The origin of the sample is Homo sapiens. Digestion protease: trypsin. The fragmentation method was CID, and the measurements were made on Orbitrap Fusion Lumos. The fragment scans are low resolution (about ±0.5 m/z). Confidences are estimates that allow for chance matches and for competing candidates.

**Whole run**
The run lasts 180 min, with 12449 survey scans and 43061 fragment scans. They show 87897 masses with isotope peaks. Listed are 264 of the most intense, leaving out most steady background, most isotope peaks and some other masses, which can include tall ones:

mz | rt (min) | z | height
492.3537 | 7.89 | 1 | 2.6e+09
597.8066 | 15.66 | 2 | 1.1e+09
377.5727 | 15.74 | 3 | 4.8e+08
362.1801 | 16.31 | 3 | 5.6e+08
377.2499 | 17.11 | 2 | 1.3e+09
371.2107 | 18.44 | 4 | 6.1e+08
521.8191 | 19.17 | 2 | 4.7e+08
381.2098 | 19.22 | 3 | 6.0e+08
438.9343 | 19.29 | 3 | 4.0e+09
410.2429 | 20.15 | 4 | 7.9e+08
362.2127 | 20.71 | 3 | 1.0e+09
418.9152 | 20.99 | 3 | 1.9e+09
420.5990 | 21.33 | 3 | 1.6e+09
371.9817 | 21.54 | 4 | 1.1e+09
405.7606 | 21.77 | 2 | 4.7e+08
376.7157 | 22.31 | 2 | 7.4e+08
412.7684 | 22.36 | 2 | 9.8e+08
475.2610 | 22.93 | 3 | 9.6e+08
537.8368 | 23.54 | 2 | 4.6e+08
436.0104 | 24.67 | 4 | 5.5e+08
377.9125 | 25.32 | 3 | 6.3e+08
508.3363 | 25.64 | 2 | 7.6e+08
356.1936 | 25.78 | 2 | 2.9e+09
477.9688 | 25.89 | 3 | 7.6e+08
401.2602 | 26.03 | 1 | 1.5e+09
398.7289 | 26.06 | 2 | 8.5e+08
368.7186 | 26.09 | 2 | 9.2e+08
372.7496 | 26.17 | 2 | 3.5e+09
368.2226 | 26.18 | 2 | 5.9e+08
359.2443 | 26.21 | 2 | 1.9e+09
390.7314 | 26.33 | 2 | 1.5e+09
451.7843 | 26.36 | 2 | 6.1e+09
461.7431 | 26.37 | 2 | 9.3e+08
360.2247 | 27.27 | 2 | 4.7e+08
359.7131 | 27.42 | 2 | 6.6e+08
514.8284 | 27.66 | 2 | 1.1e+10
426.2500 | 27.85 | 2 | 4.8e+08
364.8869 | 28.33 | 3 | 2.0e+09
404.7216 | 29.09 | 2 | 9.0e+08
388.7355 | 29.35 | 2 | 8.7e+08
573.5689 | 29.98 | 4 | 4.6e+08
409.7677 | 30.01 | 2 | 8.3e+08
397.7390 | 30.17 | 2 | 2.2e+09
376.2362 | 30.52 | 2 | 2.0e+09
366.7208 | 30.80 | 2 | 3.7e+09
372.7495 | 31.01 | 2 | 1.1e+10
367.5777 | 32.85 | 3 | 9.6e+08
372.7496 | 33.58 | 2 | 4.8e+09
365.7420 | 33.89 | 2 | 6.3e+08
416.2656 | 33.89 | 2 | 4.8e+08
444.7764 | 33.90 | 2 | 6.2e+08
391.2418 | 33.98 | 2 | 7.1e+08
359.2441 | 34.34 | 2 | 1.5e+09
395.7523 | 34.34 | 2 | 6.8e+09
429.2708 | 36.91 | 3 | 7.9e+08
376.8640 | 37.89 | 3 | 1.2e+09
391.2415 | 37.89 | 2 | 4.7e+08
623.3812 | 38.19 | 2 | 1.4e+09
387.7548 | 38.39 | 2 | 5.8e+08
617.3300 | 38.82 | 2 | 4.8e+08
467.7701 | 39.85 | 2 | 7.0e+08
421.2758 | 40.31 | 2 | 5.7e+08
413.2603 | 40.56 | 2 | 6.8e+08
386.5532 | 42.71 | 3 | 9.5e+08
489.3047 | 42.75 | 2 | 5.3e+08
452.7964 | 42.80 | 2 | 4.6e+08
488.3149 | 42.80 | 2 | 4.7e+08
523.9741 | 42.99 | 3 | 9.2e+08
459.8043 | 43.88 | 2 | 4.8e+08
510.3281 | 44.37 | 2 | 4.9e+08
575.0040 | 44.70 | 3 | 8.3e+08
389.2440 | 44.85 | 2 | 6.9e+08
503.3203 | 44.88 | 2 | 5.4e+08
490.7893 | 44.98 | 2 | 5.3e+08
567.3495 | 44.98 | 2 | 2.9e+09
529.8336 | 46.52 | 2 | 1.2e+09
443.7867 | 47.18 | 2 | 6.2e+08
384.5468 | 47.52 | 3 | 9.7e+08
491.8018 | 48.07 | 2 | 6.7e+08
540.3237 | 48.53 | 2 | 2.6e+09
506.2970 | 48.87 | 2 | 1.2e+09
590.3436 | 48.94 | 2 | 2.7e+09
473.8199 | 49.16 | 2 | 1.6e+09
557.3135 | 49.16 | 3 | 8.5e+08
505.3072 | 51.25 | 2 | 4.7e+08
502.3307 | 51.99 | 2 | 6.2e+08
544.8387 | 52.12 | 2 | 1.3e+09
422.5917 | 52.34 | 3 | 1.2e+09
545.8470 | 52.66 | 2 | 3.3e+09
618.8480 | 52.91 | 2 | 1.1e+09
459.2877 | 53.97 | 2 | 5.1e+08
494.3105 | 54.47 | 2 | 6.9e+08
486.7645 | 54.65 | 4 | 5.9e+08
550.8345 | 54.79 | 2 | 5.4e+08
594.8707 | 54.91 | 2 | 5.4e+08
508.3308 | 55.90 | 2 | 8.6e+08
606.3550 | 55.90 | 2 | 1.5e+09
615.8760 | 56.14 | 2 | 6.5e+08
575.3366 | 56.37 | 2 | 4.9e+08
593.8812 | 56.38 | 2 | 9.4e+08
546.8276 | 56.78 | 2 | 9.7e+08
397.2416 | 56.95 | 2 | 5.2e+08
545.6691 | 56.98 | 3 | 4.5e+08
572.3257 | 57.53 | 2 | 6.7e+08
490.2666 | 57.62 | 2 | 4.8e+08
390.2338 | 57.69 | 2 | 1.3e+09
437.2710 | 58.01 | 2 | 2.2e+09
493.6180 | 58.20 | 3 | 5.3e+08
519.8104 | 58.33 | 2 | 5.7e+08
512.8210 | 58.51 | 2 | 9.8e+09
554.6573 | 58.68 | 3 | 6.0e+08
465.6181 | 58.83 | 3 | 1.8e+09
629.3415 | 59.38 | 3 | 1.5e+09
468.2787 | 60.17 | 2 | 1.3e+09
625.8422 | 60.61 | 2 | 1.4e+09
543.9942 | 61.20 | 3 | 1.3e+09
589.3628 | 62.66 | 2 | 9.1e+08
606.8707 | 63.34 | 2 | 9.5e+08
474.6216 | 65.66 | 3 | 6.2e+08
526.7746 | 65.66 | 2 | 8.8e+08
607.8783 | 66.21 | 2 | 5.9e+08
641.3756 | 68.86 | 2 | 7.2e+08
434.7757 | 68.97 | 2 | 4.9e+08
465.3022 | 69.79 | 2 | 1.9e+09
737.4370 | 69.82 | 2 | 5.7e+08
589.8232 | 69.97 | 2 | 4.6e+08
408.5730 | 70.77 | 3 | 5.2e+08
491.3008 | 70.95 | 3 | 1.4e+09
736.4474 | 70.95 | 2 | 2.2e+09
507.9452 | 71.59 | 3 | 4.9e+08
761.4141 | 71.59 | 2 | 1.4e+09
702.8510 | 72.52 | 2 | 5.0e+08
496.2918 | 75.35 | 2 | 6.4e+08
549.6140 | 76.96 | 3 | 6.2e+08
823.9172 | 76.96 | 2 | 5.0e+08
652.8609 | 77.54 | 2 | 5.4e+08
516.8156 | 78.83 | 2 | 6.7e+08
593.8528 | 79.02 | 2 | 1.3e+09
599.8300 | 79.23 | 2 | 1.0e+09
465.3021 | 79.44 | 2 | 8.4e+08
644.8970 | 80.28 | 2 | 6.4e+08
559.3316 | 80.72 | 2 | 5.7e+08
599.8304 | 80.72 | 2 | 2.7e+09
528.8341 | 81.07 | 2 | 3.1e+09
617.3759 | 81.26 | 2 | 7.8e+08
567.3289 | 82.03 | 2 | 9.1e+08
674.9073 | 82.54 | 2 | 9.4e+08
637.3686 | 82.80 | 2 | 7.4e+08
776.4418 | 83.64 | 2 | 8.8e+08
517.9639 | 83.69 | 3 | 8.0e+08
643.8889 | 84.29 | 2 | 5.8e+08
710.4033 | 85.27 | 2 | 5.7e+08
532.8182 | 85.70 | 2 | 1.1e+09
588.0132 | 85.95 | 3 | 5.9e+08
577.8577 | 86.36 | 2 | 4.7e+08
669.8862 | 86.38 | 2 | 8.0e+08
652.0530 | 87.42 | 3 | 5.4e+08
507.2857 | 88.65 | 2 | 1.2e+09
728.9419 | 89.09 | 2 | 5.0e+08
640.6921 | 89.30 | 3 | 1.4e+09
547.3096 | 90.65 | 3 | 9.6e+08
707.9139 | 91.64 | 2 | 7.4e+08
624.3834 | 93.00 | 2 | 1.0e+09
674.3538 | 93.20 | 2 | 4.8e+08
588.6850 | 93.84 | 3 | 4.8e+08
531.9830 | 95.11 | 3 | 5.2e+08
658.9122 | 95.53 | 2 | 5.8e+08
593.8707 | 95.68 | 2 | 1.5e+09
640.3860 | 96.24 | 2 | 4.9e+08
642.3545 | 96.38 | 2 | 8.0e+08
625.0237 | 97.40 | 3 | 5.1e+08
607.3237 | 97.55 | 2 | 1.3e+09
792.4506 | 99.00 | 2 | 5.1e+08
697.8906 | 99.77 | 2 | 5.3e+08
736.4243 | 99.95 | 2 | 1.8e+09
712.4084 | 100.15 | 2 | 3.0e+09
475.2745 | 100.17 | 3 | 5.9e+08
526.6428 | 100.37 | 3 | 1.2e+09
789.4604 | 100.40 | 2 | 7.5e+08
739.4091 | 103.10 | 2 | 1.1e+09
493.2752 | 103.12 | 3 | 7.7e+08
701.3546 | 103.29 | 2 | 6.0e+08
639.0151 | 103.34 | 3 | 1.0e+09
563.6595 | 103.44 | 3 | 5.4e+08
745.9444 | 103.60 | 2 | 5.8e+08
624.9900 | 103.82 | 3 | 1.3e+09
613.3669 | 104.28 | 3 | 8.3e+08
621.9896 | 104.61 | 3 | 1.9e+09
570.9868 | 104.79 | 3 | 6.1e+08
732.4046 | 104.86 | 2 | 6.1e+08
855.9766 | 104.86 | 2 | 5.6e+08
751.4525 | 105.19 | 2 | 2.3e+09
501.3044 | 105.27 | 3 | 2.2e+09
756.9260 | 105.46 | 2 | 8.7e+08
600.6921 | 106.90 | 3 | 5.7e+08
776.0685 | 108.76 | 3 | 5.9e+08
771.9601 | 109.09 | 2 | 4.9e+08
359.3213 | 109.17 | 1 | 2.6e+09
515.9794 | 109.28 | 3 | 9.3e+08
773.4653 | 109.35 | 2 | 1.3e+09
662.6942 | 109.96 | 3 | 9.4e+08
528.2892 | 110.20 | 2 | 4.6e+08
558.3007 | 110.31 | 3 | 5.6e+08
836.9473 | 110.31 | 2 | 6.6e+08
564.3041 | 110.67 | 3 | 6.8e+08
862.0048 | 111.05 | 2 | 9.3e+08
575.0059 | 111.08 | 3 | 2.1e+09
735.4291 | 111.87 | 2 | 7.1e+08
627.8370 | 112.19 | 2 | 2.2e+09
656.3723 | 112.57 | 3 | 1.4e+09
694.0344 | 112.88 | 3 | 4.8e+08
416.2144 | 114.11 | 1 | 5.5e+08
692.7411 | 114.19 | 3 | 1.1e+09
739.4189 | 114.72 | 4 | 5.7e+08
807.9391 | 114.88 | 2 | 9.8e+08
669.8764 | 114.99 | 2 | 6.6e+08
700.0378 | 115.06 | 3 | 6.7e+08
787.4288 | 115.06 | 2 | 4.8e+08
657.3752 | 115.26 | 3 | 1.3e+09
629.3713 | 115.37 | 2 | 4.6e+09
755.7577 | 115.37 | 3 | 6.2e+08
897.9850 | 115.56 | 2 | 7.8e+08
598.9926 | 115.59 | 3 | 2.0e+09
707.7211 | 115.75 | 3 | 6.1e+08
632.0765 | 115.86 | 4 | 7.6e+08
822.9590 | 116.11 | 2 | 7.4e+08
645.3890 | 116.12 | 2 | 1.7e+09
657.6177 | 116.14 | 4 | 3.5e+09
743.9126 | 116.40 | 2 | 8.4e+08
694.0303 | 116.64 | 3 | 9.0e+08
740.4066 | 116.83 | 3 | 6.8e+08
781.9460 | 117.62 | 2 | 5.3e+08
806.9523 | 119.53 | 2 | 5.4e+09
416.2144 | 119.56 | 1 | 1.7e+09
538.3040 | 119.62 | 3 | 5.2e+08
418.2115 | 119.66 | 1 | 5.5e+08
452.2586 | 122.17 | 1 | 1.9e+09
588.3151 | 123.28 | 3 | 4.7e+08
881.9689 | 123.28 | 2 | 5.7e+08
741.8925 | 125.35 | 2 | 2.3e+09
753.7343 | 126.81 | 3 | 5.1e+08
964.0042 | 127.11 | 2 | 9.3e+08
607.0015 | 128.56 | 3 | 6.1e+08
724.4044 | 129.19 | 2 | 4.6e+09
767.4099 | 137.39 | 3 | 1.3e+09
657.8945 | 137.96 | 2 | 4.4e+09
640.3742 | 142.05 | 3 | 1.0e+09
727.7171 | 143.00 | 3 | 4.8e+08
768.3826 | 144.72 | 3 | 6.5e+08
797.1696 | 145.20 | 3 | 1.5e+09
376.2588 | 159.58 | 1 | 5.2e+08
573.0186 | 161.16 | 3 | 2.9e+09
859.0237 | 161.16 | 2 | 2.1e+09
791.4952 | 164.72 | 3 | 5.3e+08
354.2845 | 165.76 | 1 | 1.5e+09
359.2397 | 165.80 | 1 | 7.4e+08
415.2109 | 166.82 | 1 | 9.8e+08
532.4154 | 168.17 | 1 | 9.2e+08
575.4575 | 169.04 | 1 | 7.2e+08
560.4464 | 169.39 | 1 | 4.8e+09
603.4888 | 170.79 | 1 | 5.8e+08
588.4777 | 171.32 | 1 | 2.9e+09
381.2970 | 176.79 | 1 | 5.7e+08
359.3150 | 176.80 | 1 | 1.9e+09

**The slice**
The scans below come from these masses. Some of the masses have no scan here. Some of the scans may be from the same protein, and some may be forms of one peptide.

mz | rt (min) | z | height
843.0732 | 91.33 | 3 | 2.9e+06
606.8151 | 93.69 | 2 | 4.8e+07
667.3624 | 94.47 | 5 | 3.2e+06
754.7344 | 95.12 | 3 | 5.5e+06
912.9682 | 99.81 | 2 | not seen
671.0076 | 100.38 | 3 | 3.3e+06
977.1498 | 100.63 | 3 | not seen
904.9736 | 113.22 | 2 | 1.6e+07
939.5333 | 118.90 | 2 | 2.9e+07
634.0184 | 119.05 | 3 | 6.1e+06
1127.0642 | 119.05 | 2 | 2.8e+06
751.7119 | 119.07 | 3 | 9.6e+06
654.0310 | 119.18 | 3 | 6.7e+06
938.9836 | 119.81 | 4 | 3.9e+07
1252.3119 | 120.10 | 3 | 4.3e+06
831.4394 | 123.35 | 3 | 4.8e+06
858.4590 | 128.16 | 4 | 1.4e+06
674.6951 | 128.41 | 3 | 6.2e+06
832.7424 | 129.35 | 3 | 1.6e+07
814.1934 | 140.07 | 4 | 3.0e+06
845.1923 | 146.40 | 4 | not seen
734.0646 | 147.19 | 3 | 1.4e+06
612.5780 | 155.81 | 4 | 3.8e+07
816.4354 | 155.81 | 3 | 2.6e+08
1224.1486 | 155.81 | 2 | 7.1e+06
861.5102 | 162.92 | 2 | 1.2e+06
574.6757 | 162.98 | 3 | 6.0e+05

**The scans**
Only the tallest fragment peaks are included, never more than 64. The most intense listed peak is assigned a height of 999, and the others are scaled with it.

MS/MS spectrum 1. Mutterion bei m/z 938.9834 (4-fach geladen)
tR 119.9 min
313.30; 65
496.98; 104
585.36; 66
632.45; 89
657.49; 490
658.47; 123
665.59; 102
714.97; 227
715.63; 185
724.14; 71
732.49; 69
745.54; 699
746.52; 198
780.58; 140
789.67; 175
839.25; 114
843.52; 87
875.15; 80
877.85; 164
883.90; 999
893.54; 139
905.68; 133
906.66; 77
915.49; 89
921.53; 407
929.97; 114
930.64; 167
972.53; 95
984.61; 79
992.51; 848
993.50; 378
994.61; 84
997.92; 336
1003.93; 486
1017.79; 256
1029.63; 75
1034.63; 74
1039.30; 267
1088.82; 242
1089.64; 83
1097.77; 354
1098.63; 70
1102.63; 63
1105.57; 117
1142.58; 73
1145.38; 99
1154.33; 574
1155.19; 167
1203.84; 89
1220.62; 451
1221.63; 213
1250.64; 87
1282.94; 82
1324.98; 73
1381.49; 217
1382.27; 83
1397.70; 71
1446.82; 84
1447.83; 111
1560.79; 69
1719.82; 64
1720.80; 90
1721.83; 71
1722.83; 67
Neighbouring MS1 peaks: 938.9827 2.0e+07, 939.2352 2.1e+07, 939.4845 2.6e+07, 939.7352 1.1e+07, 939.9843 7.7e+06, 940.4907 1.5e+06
Assignments:
- y8^2+, 496.98
- b4, 632.45
- b12^2+, 724.14
- b5, 745.54
- b5 isotope, 746.52
- y6, 780.58
- y11^2+, 789.67
- y12^2+, 839.25
- b7-H2O, 921.53
- b16-H2O^2+, 930.64
- y8, 992.51
- y8 isotope, 993.50
- b17^2+ or y25^3+, 1003.93
- y16^2+, 1017.79
- b18^2+, 1039.30
- b19^2+ or y17-H2O^2+, 1088.82
- y17^2+, 1097.77
- b8, 1102.63
- y9, 1105.57
- y18^2+, 1154.33
- y19^2+, 1203.84
- y21^2+, 1282.94
- b21^2+, 1324.98
- b22^2+, 1381.49
- b12, 1446.82
- y11-NH3, 1560.79
- b14, 1719.82
Match: (tmt)-SSVELPPYSGTVLC(cam)GTQAVDK(tmt)LPDGQEYQR (confidence 0.90)

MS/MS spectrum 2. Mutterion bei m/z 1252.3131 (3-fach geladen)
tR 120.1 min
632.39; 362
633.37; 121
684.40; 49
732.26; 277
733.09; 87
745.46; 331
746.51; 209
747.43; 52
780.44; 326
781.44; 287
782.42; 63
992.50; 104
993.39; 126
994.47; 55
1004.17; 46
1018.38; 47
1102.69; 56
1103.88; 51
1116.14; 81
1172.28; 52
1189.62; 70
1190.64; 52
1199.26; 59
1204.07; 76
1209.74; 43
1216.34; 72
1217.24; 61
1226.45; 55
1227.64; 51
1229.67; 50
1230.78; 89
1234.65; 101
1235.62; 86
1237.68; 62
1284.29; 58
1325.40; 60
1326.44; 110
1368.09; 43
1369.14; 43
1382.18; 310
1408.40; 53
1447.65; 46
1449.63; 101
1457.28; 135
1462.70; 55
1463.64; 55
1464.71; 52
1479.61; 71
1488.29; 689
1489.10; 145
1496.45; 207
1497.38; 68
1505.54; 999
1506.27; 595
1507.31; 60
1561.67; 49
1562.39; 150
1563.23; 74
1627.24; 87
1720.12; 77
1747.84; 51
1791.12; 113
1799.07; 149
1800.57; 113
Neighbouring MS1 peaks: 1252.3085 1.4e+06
Assignments:
- b4, 632.39
- b4 isotope, 633.37
- b5, 745.46
- b5 isotope, 746.51
- y6, 780.44
- y8, 992.50
- y16^2+, 1018.38
- b8, 1102.69
- b9, 1189.62
- b9 isotope, 1190.64
- y19^2+, 1204.07
- b21^2+, 1325.40
- b22^2+, 1382.18
- y23^2+, 1408.40
- y10, 1462.70
- y10 isotope, 1463.64
- y25-H2O^2+, 1496.45
- y25^2+, 1505.54
- y13, 1747.84
Match: (tmt)-SSVELPPYSGTVLC(cam)GTQ(deam)AVDK(tmt)LPDGQEYQR isolated at M+1 (confidence 0.30); alternatively (tmt)-SSVELPPYSGTVLC(cam)GTQAVDK(tmt)LPDGQEYQR isolated at M+2 (confidence 0.25); alternatively (tmt)-SSVELPPYSGTVLC(cam)GTQAVDK(tmt)LPDGQ(deam)EYQR isolated at M+1 (confidence 0.15); alternatively (tmt)-SSVELPPYSGTVLC(cam)GTQAVDK(tmt)LPDGQEYQ(deam)R isolated at M+1 (confidence 0.15)

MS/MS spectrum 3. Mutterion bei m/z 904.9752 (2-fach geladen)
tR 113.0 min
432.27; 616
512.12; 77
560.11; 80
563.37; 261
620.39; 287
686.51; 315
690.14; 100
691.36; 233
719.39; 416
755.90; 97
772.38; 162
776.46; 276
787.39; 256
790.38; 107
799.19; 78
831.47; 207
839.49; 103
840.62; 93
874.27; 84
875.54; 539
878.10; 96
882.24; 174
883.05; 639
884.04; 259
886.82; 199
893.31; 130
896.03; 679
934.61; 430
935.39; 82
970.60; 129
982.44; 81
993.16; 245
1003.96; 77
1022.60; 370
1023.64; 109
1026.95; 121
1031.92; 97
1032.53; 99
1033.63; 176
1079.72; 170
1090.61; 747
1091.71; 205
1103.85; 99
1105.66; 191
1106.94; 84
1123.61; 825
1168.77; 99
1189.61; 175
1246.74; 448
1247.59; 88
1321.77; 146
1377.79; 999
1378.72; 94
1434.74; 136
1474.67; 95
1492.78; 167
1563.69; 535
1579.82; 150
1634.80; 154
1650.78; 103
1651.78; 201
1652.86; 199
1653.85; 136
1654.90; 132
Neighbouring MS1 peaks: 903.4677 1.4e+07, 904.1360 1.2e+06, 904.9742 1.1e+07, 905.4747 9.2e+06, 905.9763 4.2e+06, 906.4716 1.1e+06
Assignments:
- b2, 432.27
- b3, 563.37
- b4, 620.39
- y6, 686.51
- a5, 691.36
- b5, 719.39
- b6, 776.46
- y7, 787.39
- b7, 875.54
- parent-H2O^2+, 896.03
- y8, 934.61
- b8, 1022.60
- b8 isotope, 1023.64
- y9, 1033.63
- y10, 1090.61
- y10 isotope, 1091.71
- b9-H2O, 1105.66
- b9, 1123.61
- y11, 1189.61
- y12, 1246.74
- y12 isotope, 1247.59
- b11, 1321.77
- y13, 1377.79
- y13 isotope, 1378.72
- b12, 1434.74
- y14, 1492.78
- b14, 1634.80
Match: (tmt)-SDMGVGVFTPTIEAR (confidence 0.99)

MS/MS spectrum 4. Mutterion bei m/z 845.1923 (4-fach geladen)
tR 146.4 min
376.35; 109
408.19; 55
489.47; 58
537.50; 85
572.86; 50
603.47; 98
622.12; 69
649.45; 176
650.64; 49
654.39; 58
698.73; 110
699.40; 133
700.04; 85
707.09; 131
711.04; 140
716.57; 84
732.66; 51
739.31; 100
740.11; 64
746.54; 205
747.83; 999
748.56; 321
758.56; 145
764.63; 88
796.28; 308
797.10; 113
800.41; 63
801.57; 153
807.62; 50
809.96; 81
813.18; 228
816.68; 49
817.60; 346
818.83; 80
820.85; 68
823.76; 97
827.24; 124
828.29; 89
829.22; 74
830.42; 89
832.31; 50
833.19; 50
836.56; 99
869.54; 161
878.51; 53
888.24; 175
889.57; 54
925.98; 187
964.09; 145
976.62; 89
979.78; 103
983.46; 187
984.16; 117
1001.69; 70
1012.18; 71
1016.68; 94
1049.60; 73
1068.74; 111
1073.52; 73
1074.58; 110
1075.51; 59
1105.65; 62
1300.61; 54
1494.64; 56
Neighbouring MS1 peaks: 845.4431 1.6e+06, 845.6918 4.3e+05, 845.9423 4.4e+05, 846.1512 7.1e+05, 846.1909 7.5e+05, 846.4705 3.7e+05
Assignments:
- y1, 376.35
- b5^2+, 408.19
- y2, 489.47
- b8^2+, 572.86
- y3, 603.47
- y8^2+, 622.12
- b9^2+, 654.39
- y4-NH3, 699.40
- y10^2+, 707.09
- b10^2+, 711.04
- y4, 716.57
- b11^2+, 739.31
- b18^3+, 758.56
- y11^2+, 764.63
- b19^3+, 801.57
- b12^2+, 813.18
- y12^2+, 820.85
- y5-NH3, 830.42
- b14^2+ or b22^3+, 925.98
- b23^3+, 964.09
- y6, 976.62
- y15^2+, 979.78
- b15^2+, 983.46
- b24^3+, 1001.69
- b16^2+, 1012.18
- b17^2+, 1068.74
- y7, 1105.65
Match: (tmt)-GRQEDAEEYLGFILN(deam)GLHEEMLNLK(tmt) (confidence 0.98)

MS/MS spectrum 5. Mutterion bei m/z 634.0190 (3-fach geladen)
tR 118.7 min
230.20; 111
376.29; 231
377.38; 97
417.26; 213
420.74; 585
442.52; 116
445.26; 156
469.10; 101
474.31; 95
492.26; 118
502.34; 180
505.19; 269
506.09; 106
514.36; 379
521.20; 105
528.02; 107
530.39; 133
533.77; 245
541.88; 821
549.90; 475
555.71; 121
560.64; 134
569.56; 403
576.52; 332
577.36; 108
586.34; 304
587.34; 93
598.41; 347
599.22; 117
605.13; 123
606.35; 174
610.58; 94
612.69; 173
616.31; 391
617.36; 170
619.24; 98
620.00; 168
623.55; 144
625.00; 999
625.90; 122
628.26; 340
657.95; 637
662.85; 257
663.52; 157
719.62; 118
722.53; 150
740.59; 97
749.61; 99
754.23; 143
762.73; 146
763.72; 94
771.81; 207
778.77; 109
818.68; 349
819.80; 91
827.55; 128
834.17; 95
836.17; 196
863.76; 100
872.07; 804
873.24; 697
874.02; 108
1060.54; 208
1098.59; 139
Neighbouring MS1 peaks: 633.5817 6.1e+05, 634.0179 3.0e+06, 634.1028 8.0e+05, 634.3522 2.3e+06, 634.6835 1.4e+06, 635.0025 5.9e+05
Assignments: nothing assigned
Match: unidentified

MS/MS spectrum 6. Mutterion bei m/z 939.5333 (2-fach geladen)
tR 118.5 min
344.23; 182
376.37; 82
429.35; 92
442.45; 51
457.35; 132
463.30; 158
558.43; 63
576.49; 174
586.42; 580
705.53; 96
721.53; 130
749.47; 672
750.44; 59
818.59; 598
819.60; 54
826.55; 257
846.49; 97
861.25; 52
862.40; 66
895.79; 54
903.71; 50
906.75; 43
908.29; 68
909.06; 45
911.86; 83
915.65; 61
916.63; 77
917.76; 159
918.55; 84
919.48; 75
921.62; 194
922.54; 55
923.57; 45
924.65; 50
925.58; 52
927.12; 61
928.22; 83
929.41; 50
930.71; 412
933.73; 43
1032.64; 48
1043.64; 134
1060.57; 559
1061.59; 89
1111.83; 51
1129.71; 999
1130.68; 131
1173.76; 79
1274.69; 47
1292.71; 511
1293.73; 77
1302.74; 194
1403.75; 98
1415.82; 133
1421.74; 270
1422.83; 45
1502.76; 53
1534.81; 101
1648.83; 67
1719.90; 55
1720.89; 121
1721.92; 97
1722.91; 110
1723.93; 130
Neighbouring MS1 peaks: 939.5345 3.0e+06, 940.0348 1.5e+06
Assignments:
- b1, 344.23
- y1, 376.37
- a2, 429.35
- b2, 457.35
- y2, 463.30
- y3, 576.49
- b3, 586.42
- y4, 705.53
- a4, 721.53
- b4, 749.47
- b4 isotope, 750.44
- y5, 818.59
- y5 isotope, 819.60
- b5, 846.49
- y6-H2O, 915.65
- y6-NH3, 916.63
- parent-H2O^2+, 930.71
- y6, 933.73
- b7-NH3, 1043.64
- b7, 1060.57
- b7 isotope, 1061.59
- y8-H2O, 1111.83
- y8, 1129.71
- y8 isotope, 1130.68
- b8, 1173.76
- y9, 1292.71
- y9 isotope, 1293.73
- b9, 1302.74
- y10-H2O, 1403.75
- b10, 1415.82
- y10, 1421.74
- y10 isotope, 1422.83
- b11, 1502.76
- y11, 1534.81
Match: (tmt)-NIEYPVDLEISK(tmt) (confidence 0.99)

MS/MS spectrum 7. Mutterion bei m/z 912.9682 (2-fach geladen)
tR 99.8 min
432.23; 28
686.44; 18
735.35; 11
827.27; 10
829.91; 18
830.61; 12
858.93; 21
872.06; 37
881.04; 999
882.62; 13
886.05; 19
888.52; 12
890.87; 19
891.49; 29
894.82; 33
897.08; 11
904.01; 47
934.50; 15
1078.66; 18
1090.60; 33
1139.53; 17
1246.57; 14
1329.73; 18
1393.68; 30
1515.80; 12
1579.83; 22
Compared with scan 3, this peptide measures about 15.99 Da heavier. Recurring here: scan 3's b2, y6 and y10. Shifted by that mass: that scan's b5 to 735.35, b7 to 891.49, b9 to 1139.53, y13 to 1393.68.
Assignments:
- b2, 432.23
- y6, 686.44
- b5, 735.35
- b7, 891.49
- parent-H2O^2+, 904.01
- y10, 1090.60
- b9, 1139.53
- y13, 1393.68
- b13, 1579.83
Match: (tmt)-SDM(ox)GVGVFTPTIEAR (confidence 0.90)

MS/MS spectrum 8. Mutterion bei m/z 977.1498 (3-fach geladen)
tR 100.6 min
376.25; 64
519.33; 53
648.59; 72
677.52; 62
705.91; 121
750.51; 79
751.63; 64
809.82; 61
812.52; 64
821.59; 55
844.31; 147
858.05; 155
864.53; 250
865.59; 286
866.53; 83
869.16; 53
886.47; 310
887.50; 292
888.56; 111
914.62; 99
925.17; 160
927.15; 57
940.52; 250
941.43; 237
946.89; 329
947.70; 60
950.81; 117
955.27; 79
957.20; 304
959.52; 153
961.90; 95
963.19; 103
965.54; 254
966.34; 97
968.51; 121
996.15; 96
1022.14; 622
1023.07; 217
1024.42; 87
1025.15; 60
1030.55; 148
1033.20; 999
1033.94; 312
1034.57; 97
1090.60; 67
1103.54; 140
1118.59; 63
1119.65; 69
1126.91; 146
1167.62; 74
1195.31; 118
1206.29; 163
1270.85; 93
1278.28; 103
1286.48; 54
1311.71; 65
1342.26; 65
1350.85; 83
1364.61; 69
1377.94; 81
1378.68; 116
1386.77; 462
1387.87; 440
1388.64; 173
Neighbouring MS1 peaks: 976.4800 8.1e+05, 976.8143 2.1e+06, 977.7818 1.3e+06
Assignments: nothing assigned
Match: no confident match

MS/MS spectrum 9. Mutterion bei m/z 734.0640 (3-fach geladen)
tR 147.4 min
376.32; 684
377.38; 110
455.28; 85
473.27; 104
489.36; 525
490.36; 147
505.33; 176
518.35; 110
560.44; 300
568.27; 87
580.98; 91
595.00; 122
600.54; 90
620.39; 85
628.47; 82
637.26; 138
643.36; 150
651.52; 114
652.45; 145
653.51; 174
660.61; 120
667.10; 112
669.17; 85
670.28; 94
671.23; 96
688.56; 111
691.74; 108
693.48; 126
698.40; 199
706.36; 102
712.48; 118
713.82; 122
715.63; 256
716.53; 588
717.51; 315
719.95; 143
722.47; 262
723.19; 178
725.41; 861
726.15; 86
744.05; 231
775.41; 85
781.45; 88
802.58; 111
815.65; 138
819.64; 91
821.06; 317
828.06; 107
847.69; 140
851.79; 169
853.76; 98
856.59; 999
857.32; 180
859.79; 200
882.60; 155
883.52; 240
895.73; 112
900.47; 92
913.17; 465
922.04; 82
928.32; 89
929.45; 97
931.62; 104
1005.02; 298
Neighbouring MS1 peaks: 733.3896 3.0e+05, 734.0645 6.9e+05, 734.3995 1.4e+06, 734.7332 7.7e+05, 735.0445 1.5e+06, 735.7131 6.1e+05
Assignments:
- y1, 376.32
- y1 isotope, 377.38
- y2, 489.36
- y2 isotope, 490.36
- y3, 560.44
- b6 or b12^2+, 643.36
- y4, 688.56
- y10^2+, 693.48
- y5, 802.58
- b15^2+, 821.06
- b16^2+, 856.59
- y13^2+, 859.79
- b17^2+, 913.17
Match: ALNALC(cam)DGLIDELNQALK(tmt) (confidence 0.99)

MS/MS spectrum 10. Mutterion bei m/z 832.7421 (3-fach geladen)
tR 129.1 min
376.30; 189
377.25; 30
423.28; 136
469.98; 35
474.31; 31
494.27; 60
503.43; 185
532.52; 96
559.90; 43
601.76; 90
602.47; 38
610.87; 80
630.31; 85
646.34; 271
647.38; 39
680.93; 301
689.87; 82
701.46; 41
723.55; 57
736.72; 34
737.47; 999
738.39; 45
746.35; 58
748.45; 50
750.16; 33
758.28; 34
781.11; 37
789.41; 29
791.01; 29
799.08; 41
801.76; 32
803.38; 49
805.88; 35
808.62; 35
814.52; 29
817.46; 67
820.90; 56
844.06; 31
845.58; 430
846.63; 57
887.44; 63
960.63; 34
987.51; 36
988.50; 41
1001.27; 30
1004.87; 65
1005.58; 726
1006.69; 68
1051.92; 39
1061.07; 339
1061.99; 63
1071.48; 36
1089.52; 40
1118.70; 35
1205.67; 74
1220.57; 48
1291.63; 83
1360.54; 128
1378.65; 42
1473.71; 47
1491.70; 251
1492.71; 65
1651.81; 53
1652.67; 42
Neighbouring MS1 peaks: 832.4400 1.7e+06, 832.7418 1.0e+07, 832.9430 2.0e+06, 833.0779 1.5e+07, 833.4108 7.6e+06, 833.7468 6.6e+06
Assignments:
- y1, 376.30
- y1 isotope, 377.25
- y6^2+, 423.28
- y7^2+, 503.43
- y3, 532.52
- y8^2+, 559.90
- b8^2+, 610.87
- b9^2+, 646.34
- b10-H2O^2+, 680.93
- b10^2+, 689.87
- b4, 701.46
- b11-H2O^2+, 737.47
- b11^2+, 746.35
- y5, 748.45
- b12-H2O^2+, 817.46
- y6, 845.58
- y6 isotope, 846.63
- b5, 887.44
- y7-H2O, 987.51
- y7-NH3, 988.50
- y7, 1005.58
- y7 isotope, 1006.69
- b17^2+, 1061.07
- b7-H2O, 1071.48
- b7, 1089.52
- y8, 1118.70
- y9, 1205.67
- b8, 1220.57
- b9, 1291.63
- b10-H2O, 1360.54
- b10, 1378.65
- b11-H2O, 1473.71
- b11, 1491.70
- b11 isotope, 1492.71
- b12, 1651.81
- b12 isotope, 1652.67
Match: (tmt)-NEDLWDSMASIC(cam)PTDGVK(tmt) (confidence 0.99)

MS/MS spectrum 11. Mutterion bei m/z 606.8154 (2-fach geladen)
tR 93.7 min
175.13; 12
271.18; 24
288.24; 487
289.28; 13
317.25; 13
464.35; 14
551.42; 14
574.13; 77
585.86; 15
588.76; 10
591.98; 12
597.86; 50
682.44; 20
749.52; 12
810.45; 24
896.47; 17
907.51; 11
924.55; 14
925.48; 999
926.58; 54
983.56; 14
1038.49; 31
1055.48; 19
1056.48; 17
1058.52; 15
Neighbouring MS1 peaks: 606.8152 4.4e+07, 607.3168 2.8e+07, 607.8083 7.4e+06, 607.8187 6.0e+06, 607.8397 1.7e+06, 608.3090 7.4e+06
Assignments:
- y1, 175.13
- y2-NH3, 271.18
- y2, 288.24
- b1, 317.25
- b2, 464.35
- parent-H2O^2+, 597.86
- b4, 682.44
- b5, 810.45
- b6-H2O, 907.51
- b6, 925.48
- b6 isotope, 926.58
- b7, 1038.49
Match: (tmt)-SFSMQDLR (confidence 0.99)

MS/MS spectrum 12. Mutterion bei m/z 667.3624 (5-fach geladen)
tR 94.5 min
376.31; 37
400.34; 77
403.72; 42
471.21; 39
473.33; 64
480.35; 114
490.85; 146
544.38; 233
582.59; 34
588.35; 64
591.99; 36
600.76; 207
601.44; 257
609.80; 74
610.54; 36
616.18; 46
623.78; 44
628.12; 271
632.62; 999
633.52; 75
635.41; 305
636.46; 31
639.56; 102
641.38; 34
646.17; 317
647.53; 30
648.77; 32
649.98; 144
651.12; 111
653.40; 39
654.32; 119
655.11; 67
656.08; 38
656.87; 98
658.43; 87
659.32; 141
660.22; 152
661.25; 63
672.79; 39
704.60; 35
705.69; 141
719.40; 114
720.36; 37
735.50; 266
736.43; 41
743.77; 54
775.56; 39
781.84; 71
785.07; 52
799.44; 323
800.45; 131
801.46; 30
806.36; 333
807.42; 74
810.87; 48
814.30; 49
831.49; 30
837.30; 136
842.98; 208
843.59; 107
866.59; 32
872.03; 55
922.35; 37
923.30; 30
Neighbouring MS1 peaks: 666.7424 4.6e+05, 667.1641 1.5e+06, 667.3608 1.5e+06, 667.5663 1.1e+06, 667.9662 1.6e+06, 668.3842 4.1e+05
Assignments: nothing assigned
Match: no confident match

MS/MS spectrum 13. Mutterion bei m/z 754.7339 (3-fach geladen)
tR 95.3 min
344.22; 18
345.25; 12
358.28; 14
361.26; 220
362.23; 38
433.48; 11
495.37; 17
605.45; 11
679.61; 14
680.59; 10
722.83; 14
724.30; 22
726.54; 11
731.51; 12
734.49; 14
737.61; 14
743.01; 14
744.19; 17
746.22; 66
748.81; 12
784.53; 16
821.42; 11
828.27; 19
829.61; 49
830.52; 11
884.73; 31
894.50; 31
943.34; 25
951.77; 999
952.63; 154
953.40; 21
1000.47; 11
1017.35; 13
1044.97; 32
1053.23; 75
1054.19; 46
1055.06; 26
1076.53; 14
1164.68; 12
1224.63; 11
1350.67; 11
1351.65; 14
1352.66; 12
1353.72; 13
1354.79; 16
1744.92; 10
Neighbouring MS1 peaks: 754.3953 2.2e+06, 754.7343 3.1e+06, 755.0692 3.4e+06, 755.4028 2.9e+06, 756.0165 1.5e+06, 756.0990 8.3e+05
Assignments:
- y2, 361.26
- y2 isotope, 362.23
- b10^2+, 829.61
- y12^2+, 884.73
- b12^2+, 951.77
- b13^2+, 1044.97
Match: (tmt)-QHLASIYEK(tmt)EEDWR (confidence 0.99)

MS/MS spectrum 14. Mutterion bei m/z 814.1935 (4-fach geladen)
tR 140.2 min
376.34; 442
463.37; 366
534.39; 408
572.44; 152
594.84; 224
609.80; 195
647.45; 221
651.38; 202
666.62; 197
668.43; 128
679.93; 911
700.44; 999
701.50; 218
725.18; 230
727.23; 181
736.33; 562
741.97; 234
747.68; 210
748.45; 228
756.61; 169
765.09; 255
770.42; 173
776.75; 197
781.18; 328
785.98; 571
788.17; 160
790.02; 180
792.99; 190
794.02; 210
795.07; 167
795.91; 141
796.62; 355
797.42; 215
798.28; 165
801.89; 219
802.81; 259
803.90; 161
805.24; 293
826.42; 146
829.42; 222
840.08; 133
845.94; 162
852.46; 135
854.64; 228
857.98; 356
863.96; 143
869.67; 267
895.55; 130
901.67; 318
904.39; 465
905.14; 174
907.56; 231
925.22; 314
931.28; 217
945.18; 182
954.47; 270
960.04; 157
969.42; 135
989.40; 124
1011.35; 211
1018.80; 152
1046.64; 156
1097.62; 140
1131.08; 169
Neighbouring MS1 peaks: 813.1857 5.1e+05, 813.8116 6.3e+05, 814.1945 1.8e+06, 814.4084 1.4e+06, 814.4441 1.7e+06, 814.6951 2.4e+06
Assignments:
- y1, 376.34
- y2, 463.37
- y3, 534.39
- y4, 647.45
- b5, 700.44
- b5 isotope, 701.50
- y13^2+, 790.02
- b15-H2O^2+, 794.02
- b7, 854.64
- y16^2+, 904.39
- y18^2+, 1018.80
Match: (tmt)-ATVQAPGPPGLLDGTADDATTVDTLLASK(tmt) (confidence 0.90)

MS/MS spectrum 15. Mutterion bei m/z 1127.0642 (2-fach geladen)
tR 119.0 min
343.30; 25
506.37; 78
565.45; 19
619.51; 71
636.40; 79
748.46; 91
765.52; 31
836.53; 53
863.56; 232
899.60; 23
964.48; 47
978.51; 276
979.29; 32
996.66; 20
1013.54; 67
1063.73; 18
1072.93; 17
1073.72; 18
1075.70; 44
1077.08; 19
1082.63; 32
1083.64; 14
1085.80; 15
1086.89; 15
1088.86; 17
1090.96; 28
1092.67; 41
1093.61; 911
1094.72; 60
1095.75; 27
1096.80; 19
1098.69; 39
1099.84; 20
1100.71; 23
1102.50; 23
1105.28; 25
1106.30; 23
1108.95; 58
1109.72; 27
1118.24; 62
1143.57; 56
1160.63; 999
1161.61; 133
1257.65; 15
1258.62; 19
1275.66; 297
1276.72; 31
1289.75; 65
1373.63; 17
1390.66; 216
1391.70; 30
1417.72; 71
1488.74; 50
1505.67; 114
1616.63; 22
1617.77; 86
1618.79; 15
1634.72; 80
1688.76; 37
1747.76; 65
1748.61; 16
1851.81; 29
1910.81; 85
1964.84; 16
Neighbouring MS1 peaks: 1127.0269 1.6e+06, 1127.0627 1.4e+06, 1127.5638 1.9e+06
Assignments:
- b1, 343.30
- b2, 506.37
- b3, 619.51
- y5, 636.40
- b4, 748.46
- y6, 765.52
- y7, 836.53
- b5, 863.56
- y8, 964.48
- b6, 978.51
- b7, 1093.61
- b7 isotope, 1094.72
- parent-H2O^2+, 1118.24
- y10-NH3, 1143.57
- y10, 1160.63
- y10 isotope, 1161.61
- y11-H2O, 1257.65
- y11-NH3, 1258.62
- y11, 1275.66
- y11 isotope, 1276.72
- b9, 1289.75
- y12-NH3, 1373.63
- y12, 1390.66
- y12 isotope, 1391.70
- b10, 1417.72
- b11, 1488.74
- y13, 1505.67
- y14-H2O, 1616.63
- b12, 1617.77
- b12 isotope, 1618.79
- y14, 1634.72
- b13, 1688.76
- y15, 1747.76
- y15 isotope, 1748.61
- b14, 1851.81
- y16, 1910.81
Match: (tmt)-LYLEDDDPVQAEAYINR (confidence 0.99)

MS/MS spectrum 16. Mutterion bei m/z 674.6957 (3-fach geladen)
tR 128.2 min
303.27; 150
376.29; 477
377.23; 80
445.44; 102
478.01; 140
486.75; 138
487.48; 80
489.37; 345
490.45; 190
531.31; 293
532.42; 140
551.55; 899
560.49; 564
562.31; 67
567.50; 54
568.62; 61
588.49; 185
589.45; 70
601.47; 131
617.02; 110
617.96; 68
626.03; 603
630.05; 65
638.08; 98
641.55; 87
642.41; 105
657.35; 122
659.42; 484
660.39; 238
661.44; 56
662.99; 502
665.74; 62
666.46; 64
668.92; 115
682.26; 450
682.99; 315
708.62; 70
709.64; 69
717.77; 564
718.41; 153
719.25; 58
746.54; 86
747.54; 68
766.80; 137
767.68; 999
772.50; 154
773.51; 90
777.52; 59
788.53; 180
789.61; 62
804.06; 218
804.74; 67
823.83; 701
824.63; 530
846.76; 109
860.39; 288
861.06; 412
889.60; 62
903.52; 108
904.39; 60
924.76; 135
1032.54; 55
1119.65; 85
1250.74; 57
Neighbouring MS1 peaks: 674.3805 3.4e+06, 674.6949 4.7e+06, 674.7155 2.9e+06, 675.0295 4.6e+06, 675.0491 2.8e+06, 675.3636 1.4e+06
Assignments:
- y2, 303.27
- b7^2+, 445.44
- b8-H2O^2+, 486.75
- y4, 531.31
- y4 isotope, 532.42
- b9-H2O^2+, 551.55
- b9^2+, 560.49
- b4, 562.31
- y9^2+, 567.50
- b10-H2O^2+, 617.02
- b10^2+, 626.03
- y5-NH3, 642.41
- b5-H2O, 657.35
- y5, 659.42
- y5 isotope, 660.39
- parent-H2O^3+, 668.92
- b11^2+, 682.26
- b12^2+, 746.54
- y6, 772.50
- y6 isotope, 773.51
- b6, 788.53
- b6 isotope, 789.61
- b13^2+, 804.06
- b14^2+, 860.39
- b7, 889.60
- y7, 903.52
- y7 isotope, 904.39
- b15^2+, 924.76
- y8, 1032.54
- b9, 1119.65
- b10, 1250.74
Match: (tmt)-SASSLITTEMLQDIQR (confidence 0.90)

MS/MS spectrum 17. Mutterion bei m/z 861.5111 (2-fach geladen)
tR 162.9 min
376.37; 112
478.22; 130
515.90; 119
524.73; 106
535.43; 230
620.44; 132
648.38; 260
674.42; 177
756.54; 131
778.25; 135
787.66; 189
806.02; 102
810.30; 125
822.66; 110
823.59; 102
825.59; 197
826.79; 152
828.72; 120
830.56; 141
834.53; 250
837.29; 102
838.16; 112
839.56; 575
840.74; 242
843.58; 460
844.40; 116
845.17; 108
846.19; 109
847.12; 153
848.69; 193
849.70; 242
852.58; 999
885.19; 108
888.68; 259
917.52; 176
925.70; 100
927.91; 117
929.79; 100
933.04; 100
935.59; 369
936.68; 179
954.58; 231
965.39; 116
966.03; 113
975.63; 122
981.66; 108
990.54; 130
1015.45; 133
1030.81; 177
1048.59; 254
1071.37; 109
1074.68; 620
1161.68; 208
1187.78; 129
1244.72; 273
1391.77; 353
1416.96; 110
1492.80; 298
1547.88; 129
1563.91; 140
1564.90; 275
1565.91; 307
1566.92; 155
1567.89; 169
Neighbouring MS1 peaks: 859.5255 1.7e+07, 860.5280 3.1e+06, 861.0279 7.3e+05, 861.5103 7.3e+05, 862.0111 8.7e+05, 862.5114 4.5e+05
Assignments:
- b2, 478.22
- b3, 535.43
- a4, 620.44
- b4, 648.38
- y6, 674.42
- y7, 787.66
- b5, 834.53
- parent-H2O^2+, 852.58
- y8, 888.68
- b6-H2O, 917.52
- b6, 935.59
- b6 isotope, 936.68
- b7, 1048.59
- y9, 1074.68
- b8, 1161.68
- y10, 1187.78
- y11, 1244.72
- y12, 1391.77
- b12, 1547.88
Match: (tmt)-TFGIWTLLSSVIR (confidence 0.99)

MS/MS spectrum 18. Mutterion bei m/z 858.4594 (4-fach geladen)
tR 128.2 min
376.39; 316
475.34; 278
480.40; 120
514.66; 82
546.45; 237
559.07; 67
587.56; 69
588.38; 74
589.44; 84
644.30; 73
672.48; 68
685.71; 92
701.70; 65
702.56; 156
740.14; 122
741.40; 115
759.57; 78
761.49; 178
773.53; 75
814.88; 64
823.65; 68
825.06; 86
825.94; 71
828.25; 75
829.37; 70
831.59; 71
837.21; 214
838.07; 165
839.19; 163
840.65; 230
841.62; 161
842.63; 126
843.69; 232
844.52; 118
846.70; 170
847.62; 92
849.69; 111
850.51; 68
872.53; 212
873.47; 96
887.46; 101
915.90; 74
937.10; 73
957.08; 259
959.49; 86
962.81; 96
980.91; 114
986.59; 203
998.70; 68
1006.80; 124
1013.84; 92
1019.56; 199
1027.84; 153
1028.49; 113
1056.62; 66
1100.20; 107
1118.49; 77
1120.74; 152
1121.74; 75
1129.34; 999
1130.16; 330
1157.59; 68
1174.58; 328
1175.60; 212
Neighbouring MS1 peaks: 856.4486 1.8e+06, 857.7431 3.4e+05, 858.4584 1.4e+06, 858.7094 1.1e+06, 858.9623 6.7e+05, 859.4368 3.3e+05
Assignments:
- y1, 376.39
- y2, 475.34
- y3, 546.45
- b4, 672.48
- b5-H2O, 741.40
- b5, 759.57
- y5, 773.53
- b6, 872.53
- b6 isotope, 873.47
- b7, 959.49
- y7-NH3, 986.59
- b8-H2O, 1028.49
- y8, 1118.49
- y19^2+, 1129.34
- b9, 1174.58
- b9 isotope, 1175.60
Match: (tmt)-NISQSISSQPMESNPSIVLADETNLAVK(tmt) (confidence 0.90)

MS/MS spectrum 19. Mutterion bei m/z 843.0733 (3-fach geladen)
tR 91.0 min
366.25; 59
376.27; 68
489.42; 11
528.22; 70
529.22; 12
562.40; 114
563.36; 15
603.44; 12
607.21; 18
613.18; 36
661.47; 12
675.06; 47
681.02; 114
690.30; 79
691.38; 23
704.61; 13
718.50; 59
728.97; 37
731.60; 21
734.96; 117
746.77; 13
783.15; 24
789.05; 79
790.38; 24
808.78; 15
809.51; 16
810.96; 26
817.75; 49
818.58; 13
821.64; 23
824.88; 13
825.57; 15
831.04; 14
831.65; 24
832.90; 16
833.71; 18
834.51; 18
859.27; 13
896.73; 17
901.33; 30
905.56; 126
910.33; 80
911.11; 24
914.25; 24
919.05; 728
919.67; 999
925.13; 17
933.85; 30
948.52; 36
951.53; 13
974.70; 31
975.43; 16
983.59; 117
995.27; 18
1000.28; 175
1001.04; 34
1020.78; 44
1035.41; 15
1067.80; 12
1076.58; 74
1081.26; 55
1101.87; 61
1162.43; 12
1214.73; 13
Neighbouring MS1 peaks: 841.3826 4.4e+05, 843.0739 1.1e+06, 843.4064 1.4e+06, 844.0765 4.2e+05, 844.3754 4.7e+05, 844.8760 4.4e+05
Assignments:
- y1, 376.27
- y2, 562.40
- y2 isotope, 563.36
- y9^2+, 675.06
- y4, 718.50
- y5, 831.65
- b15^2+, 905.56
- b7, 948.52
- b17^2+, 983.59
- b18^2+, 1076.58
Match: (tmt)-GSQC(cam)QSASSGNEC(cam)NLGVWK(tmt) (confidence 0.90)

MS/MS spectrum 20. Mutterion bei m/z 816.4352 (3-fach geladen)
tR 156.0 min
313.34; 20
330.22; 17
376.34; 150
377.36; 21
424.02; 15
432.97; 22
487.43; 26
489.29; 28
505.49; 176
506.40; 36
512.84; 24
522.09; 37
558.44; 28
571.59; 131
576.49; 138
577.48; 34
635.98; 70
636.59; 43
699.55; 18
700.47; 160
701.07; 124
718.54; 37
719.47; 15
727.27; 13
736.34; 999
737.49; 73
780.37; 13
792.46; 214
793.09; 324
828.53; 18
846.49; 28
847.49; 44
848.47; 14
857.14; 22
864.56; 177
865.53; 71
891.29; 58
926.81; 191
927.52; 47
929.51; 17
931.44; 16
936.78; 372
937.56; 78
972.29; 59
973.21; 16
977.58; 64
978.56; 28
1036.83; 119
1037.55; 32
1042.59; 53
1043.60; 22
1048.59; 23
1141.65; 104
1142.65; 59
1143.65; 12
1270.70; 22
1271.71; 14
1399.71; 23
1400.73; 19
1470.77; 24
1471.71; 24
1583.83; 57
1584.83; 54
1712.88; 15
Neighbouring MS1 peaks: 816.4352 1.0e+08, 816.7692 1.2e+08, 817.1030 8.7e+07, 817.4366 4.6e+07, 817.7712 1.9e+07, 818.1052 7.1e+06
Assignments:
- y1, 376.34
- y1 isotope, 377.36
- y5^2+, 432.97
- y2-H2O, 487.43
- y6^2+, 489.29
- y2, 505.49
- y2 isotope, 506.40
- y3-H2O, 558.44
- b8^2+, 571.59
- y3, 576.49
- y3 isotope, 577.48
- b9^2+, 635.98
- b10^2+, 700.47
- y4-H2O, 718.54
- y4-H2O isotope, 719.47
- y4, 736.34
- y4 isotope, 737.49
- b12^2+, 792.46
- b5, 828.53
- y5-H2O, 846.49
- y5, 864.56
- y5 isotope, 865.53
- b14-H2O^2+, 927.52
- b6, 929.51
- b14^2+, 936.78
- b15^2+, 972.29
- y6, 977.58
- y6 isotope, 978.56
- b16^2+, 1036.83
- b7, 1042.59
- b7 isotope, 1043.60
- y7, 1048.59
- b8, 1141.65
- b8 isotope, 1142.65
- b9, 1270.70
- b9 isotope, 1271.71
- b10, 1399.71
- b10 isotope, 1400.73
- b11, 1470.77
- b11 isotope, 1471.71
- b12, 1583.83
- b12 isotope, 1584.83
Match: (tmt)-IC(cam)PVETLVEEAIQC(cam)AEK(tmt) (confidence 0.99)

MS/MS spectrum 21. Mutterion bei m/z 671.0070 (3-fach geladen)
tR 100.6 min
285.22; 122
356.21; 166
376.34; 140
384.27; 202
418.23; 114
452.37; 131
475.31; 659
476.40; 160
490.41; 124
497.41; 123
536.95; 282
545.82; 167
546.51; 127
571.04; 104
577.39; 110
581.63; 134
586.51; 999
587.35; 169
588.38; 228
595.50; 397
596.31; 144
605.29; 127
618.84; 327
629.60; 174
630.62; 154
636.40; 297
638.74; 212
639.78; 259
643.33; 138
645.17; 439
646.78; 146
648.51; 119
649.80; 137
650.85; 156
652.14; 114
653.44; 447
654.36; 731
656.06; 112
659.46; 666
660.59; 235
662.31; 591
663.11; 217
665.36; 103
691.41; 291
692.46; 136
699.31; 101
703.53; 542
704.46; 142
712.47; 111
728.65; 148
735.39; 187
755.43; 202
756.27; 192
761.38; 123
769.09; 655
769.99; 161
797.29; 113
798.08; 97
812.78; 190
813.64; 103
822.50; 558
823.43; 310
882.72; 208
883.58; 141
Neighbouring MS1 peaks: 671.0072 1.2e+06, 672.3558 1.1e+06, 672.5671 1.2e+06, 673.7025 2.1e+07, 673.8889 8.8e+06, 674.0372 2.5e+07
Assignments:
- y3, 418.23
- y4, 475.31
- y4 isotope, 476.40
- b8^2+, 545.82
- b9-H2O^2+, 586.51
- y5, 588.38
- b9^2+, 595.50
- parent-H2O^3+, 665.36
- b4, 691.41
- b4 isotope, 692.46
- b11-H2O^2+, 703.53
- b11^2+, 712.47
- y6, 735.39
- b12^2+, 769.09
- y7, 822.50
- y7 isotope, 823.43
Match: (tmt)-TQMTPTNSVSFLGENR (confidence 0.90)

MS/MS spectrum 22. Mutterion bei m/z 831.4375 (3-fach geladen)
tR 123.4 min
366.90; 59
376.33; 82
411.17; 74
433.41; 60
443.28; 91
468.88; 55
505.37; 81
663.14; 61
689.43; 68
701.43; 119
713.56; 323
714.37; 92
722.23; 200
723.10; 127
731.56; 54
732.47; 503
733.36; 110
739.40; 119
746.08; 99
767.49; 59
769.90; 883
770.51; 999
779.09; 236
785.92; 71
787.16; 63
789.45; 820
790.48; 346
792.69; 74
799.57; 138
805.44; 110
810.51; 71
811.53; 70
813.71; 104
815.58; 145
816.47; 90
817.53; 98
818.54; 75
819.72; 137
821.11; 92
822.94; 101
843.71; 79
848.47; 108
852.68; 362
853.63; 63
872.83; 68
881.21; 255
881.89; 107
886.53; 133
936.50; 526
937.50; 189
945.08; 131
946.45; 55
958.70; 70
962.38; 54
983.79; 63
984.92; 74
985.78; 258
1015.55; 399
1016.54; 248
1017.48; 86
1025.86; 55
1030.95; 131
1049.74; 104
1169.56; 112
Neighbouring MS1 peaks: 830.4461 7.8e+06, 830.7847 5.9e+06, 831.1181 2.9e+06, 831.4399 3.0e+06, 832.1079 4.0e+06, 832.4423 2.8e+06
Assignments:
- y5^2+, 366.90
- y1, 376.33
- y2, 433.41
- b2, 443.28
- y7^2+, 468.88
- b11-H2O^2+, 713.56
- y5, 732.47
- y5 isotope, 733.36
- y12^2+, 739.40
- b12-H2O^2+, 769.90
- b12^2+, 779.09
- y6, 789.45
- y6 isotope, 790.48
- b5, 815.58
- b5 isotope, 816.47
- b13^2+, 852.68
- b14^2+, 881.21
- b6, 886.53
- y7, 936.50
- y7 isotope, 937.50
- b7, 1015.55
- b7 isotope, 1016.54
- y8, 1049.74
Match: (tmt)-NVPQFAEPTETLFGPDSGK(tmt) (confidence 0.99)

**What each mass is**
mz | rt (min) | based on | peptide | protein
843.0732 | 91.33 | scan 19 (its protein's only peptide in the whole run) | (tmt)-GSQC(cam)QSASSGNEC(cam)NLGVWK(tmt) | TNRC6B (rests on one peptide)
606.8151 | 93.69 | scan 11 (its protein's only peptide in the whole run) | (tmt)-SFSMQDLR | REEP4 (rests on one peptide)
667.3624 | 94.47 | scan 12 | not assigned | -
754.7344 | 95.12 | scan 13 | (tmt)-QHLASIYEK(tmt)EEDWR | COPS4
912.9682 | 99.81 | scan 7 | (tmt)-SDM(ox)GVGVFTPTIEAR | PTPRF
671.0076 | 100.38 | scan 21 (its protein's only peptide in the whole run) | (tmt)-TQMTPTNSVSFLGENR | APLF (rests on one peptide)
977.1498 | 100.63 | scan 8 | not assigned | -
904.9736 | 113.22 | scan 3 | (tmt)-SDMGVGVFTPTIEAR | PTPRF
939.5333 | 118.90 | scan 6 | (tmt)-NIEYPVDLEISK(tmt) | USP10
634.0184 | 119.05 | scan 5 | not assigned | -
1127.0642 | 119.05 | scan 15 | (tmt)-LYLEDDDPVQAEAYINR | COPS4
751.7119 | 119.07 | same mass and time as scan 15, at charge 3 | (tmt)-LYLEDDDPVQAEAYINR | COPS4
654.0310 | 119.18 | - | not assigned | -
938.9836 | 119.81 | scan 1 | (tmt)-SSVELPPYSGTVLC(cam)GTQAVDK(tmt)LPDGQEYQR | USP10
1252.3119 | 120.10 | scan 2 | (tmt)-SSVELPPYSGTVLC(cam)GTQ(deam)AVDK(tmt)LPDGQEYQR isolated at M+1 (uncertain) | USP10
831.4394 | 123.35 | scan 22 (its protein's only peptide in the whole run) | (tmt)-NVPQFAEPTETLFGPDSGK(tmt) | GGNBP2 (rests on one peptide)
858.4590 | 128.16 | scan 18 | (tmt)-NISQSISSQPMESNPSIVLADETNLAVK(tmt) | NPAT
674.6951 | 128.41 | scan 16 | (tmt)-SASSLITTEMLQDIQR | NPAT
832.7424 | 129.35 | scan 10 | (tmt)-NEDLWDSMASIC(cam)PTDGVK(tmt) | ERAP1
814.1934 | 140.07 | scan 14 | (tmt)-ATVQAPGPPGLLDGTADDATTVDTLLASK(tmt) | BRAT1
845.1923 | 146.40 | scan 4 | (tmt)-GRQEDAEEYLGFILN(deam)GLHEEMLNLK(tmt) | USP10
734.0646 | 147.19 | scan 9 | ALNALC(cam)DGLIDELNQALK(tmt) | ECHS1
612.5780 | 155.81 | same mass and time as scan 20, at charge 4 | (tmt)-IC(cam)PVETLVEEAIQC(cam)AEK(tmt) | ECHS1
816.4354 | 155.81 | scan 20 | (tmt)-IC(cam)PVETLVEEAIQC(cam)AEK(tmt) | ECHS1
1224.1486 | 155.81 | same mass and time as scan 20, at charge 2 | (tmt)-IC(cam)PVETLVEEAIQC(cam)AEK(tmt) | ECHS1
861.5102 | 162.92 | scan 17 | (tmt)-TFGIWTLLSSVIR | ERG28
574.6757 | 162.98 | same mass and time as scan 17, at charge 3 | (tmt)-TFGIWTLLSSVIR | ERG28

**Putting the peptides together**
- Scans 1, 2, 4 and 6: 3 peptides of Ubiquitin carboxyl-terminal hydrolase 10 (USP10, Q14694). These scans cover residues 27-56, 519-543 and 703-714 of its 798 residues.
- Scans 9 and 20: 2 peptides of Enoyl-CoA hydratase, mitochondrial (ECHS1, P30084). These scans cover residues 57-74 and 212-228 of its 290 residues.
- Scans 13 and 15: 2 peptides of COP9 signalosome complex subunit 4 (COPS4, Q9BT78). These scans cover residues 108-121 and 154-170 of its 406 residues.
- Scans 16 and 18: 2 peptides of Protein NPAT (NPAT, Q14207). These scans cover residues 342-369 and 1237-1252 of its 1427 residues.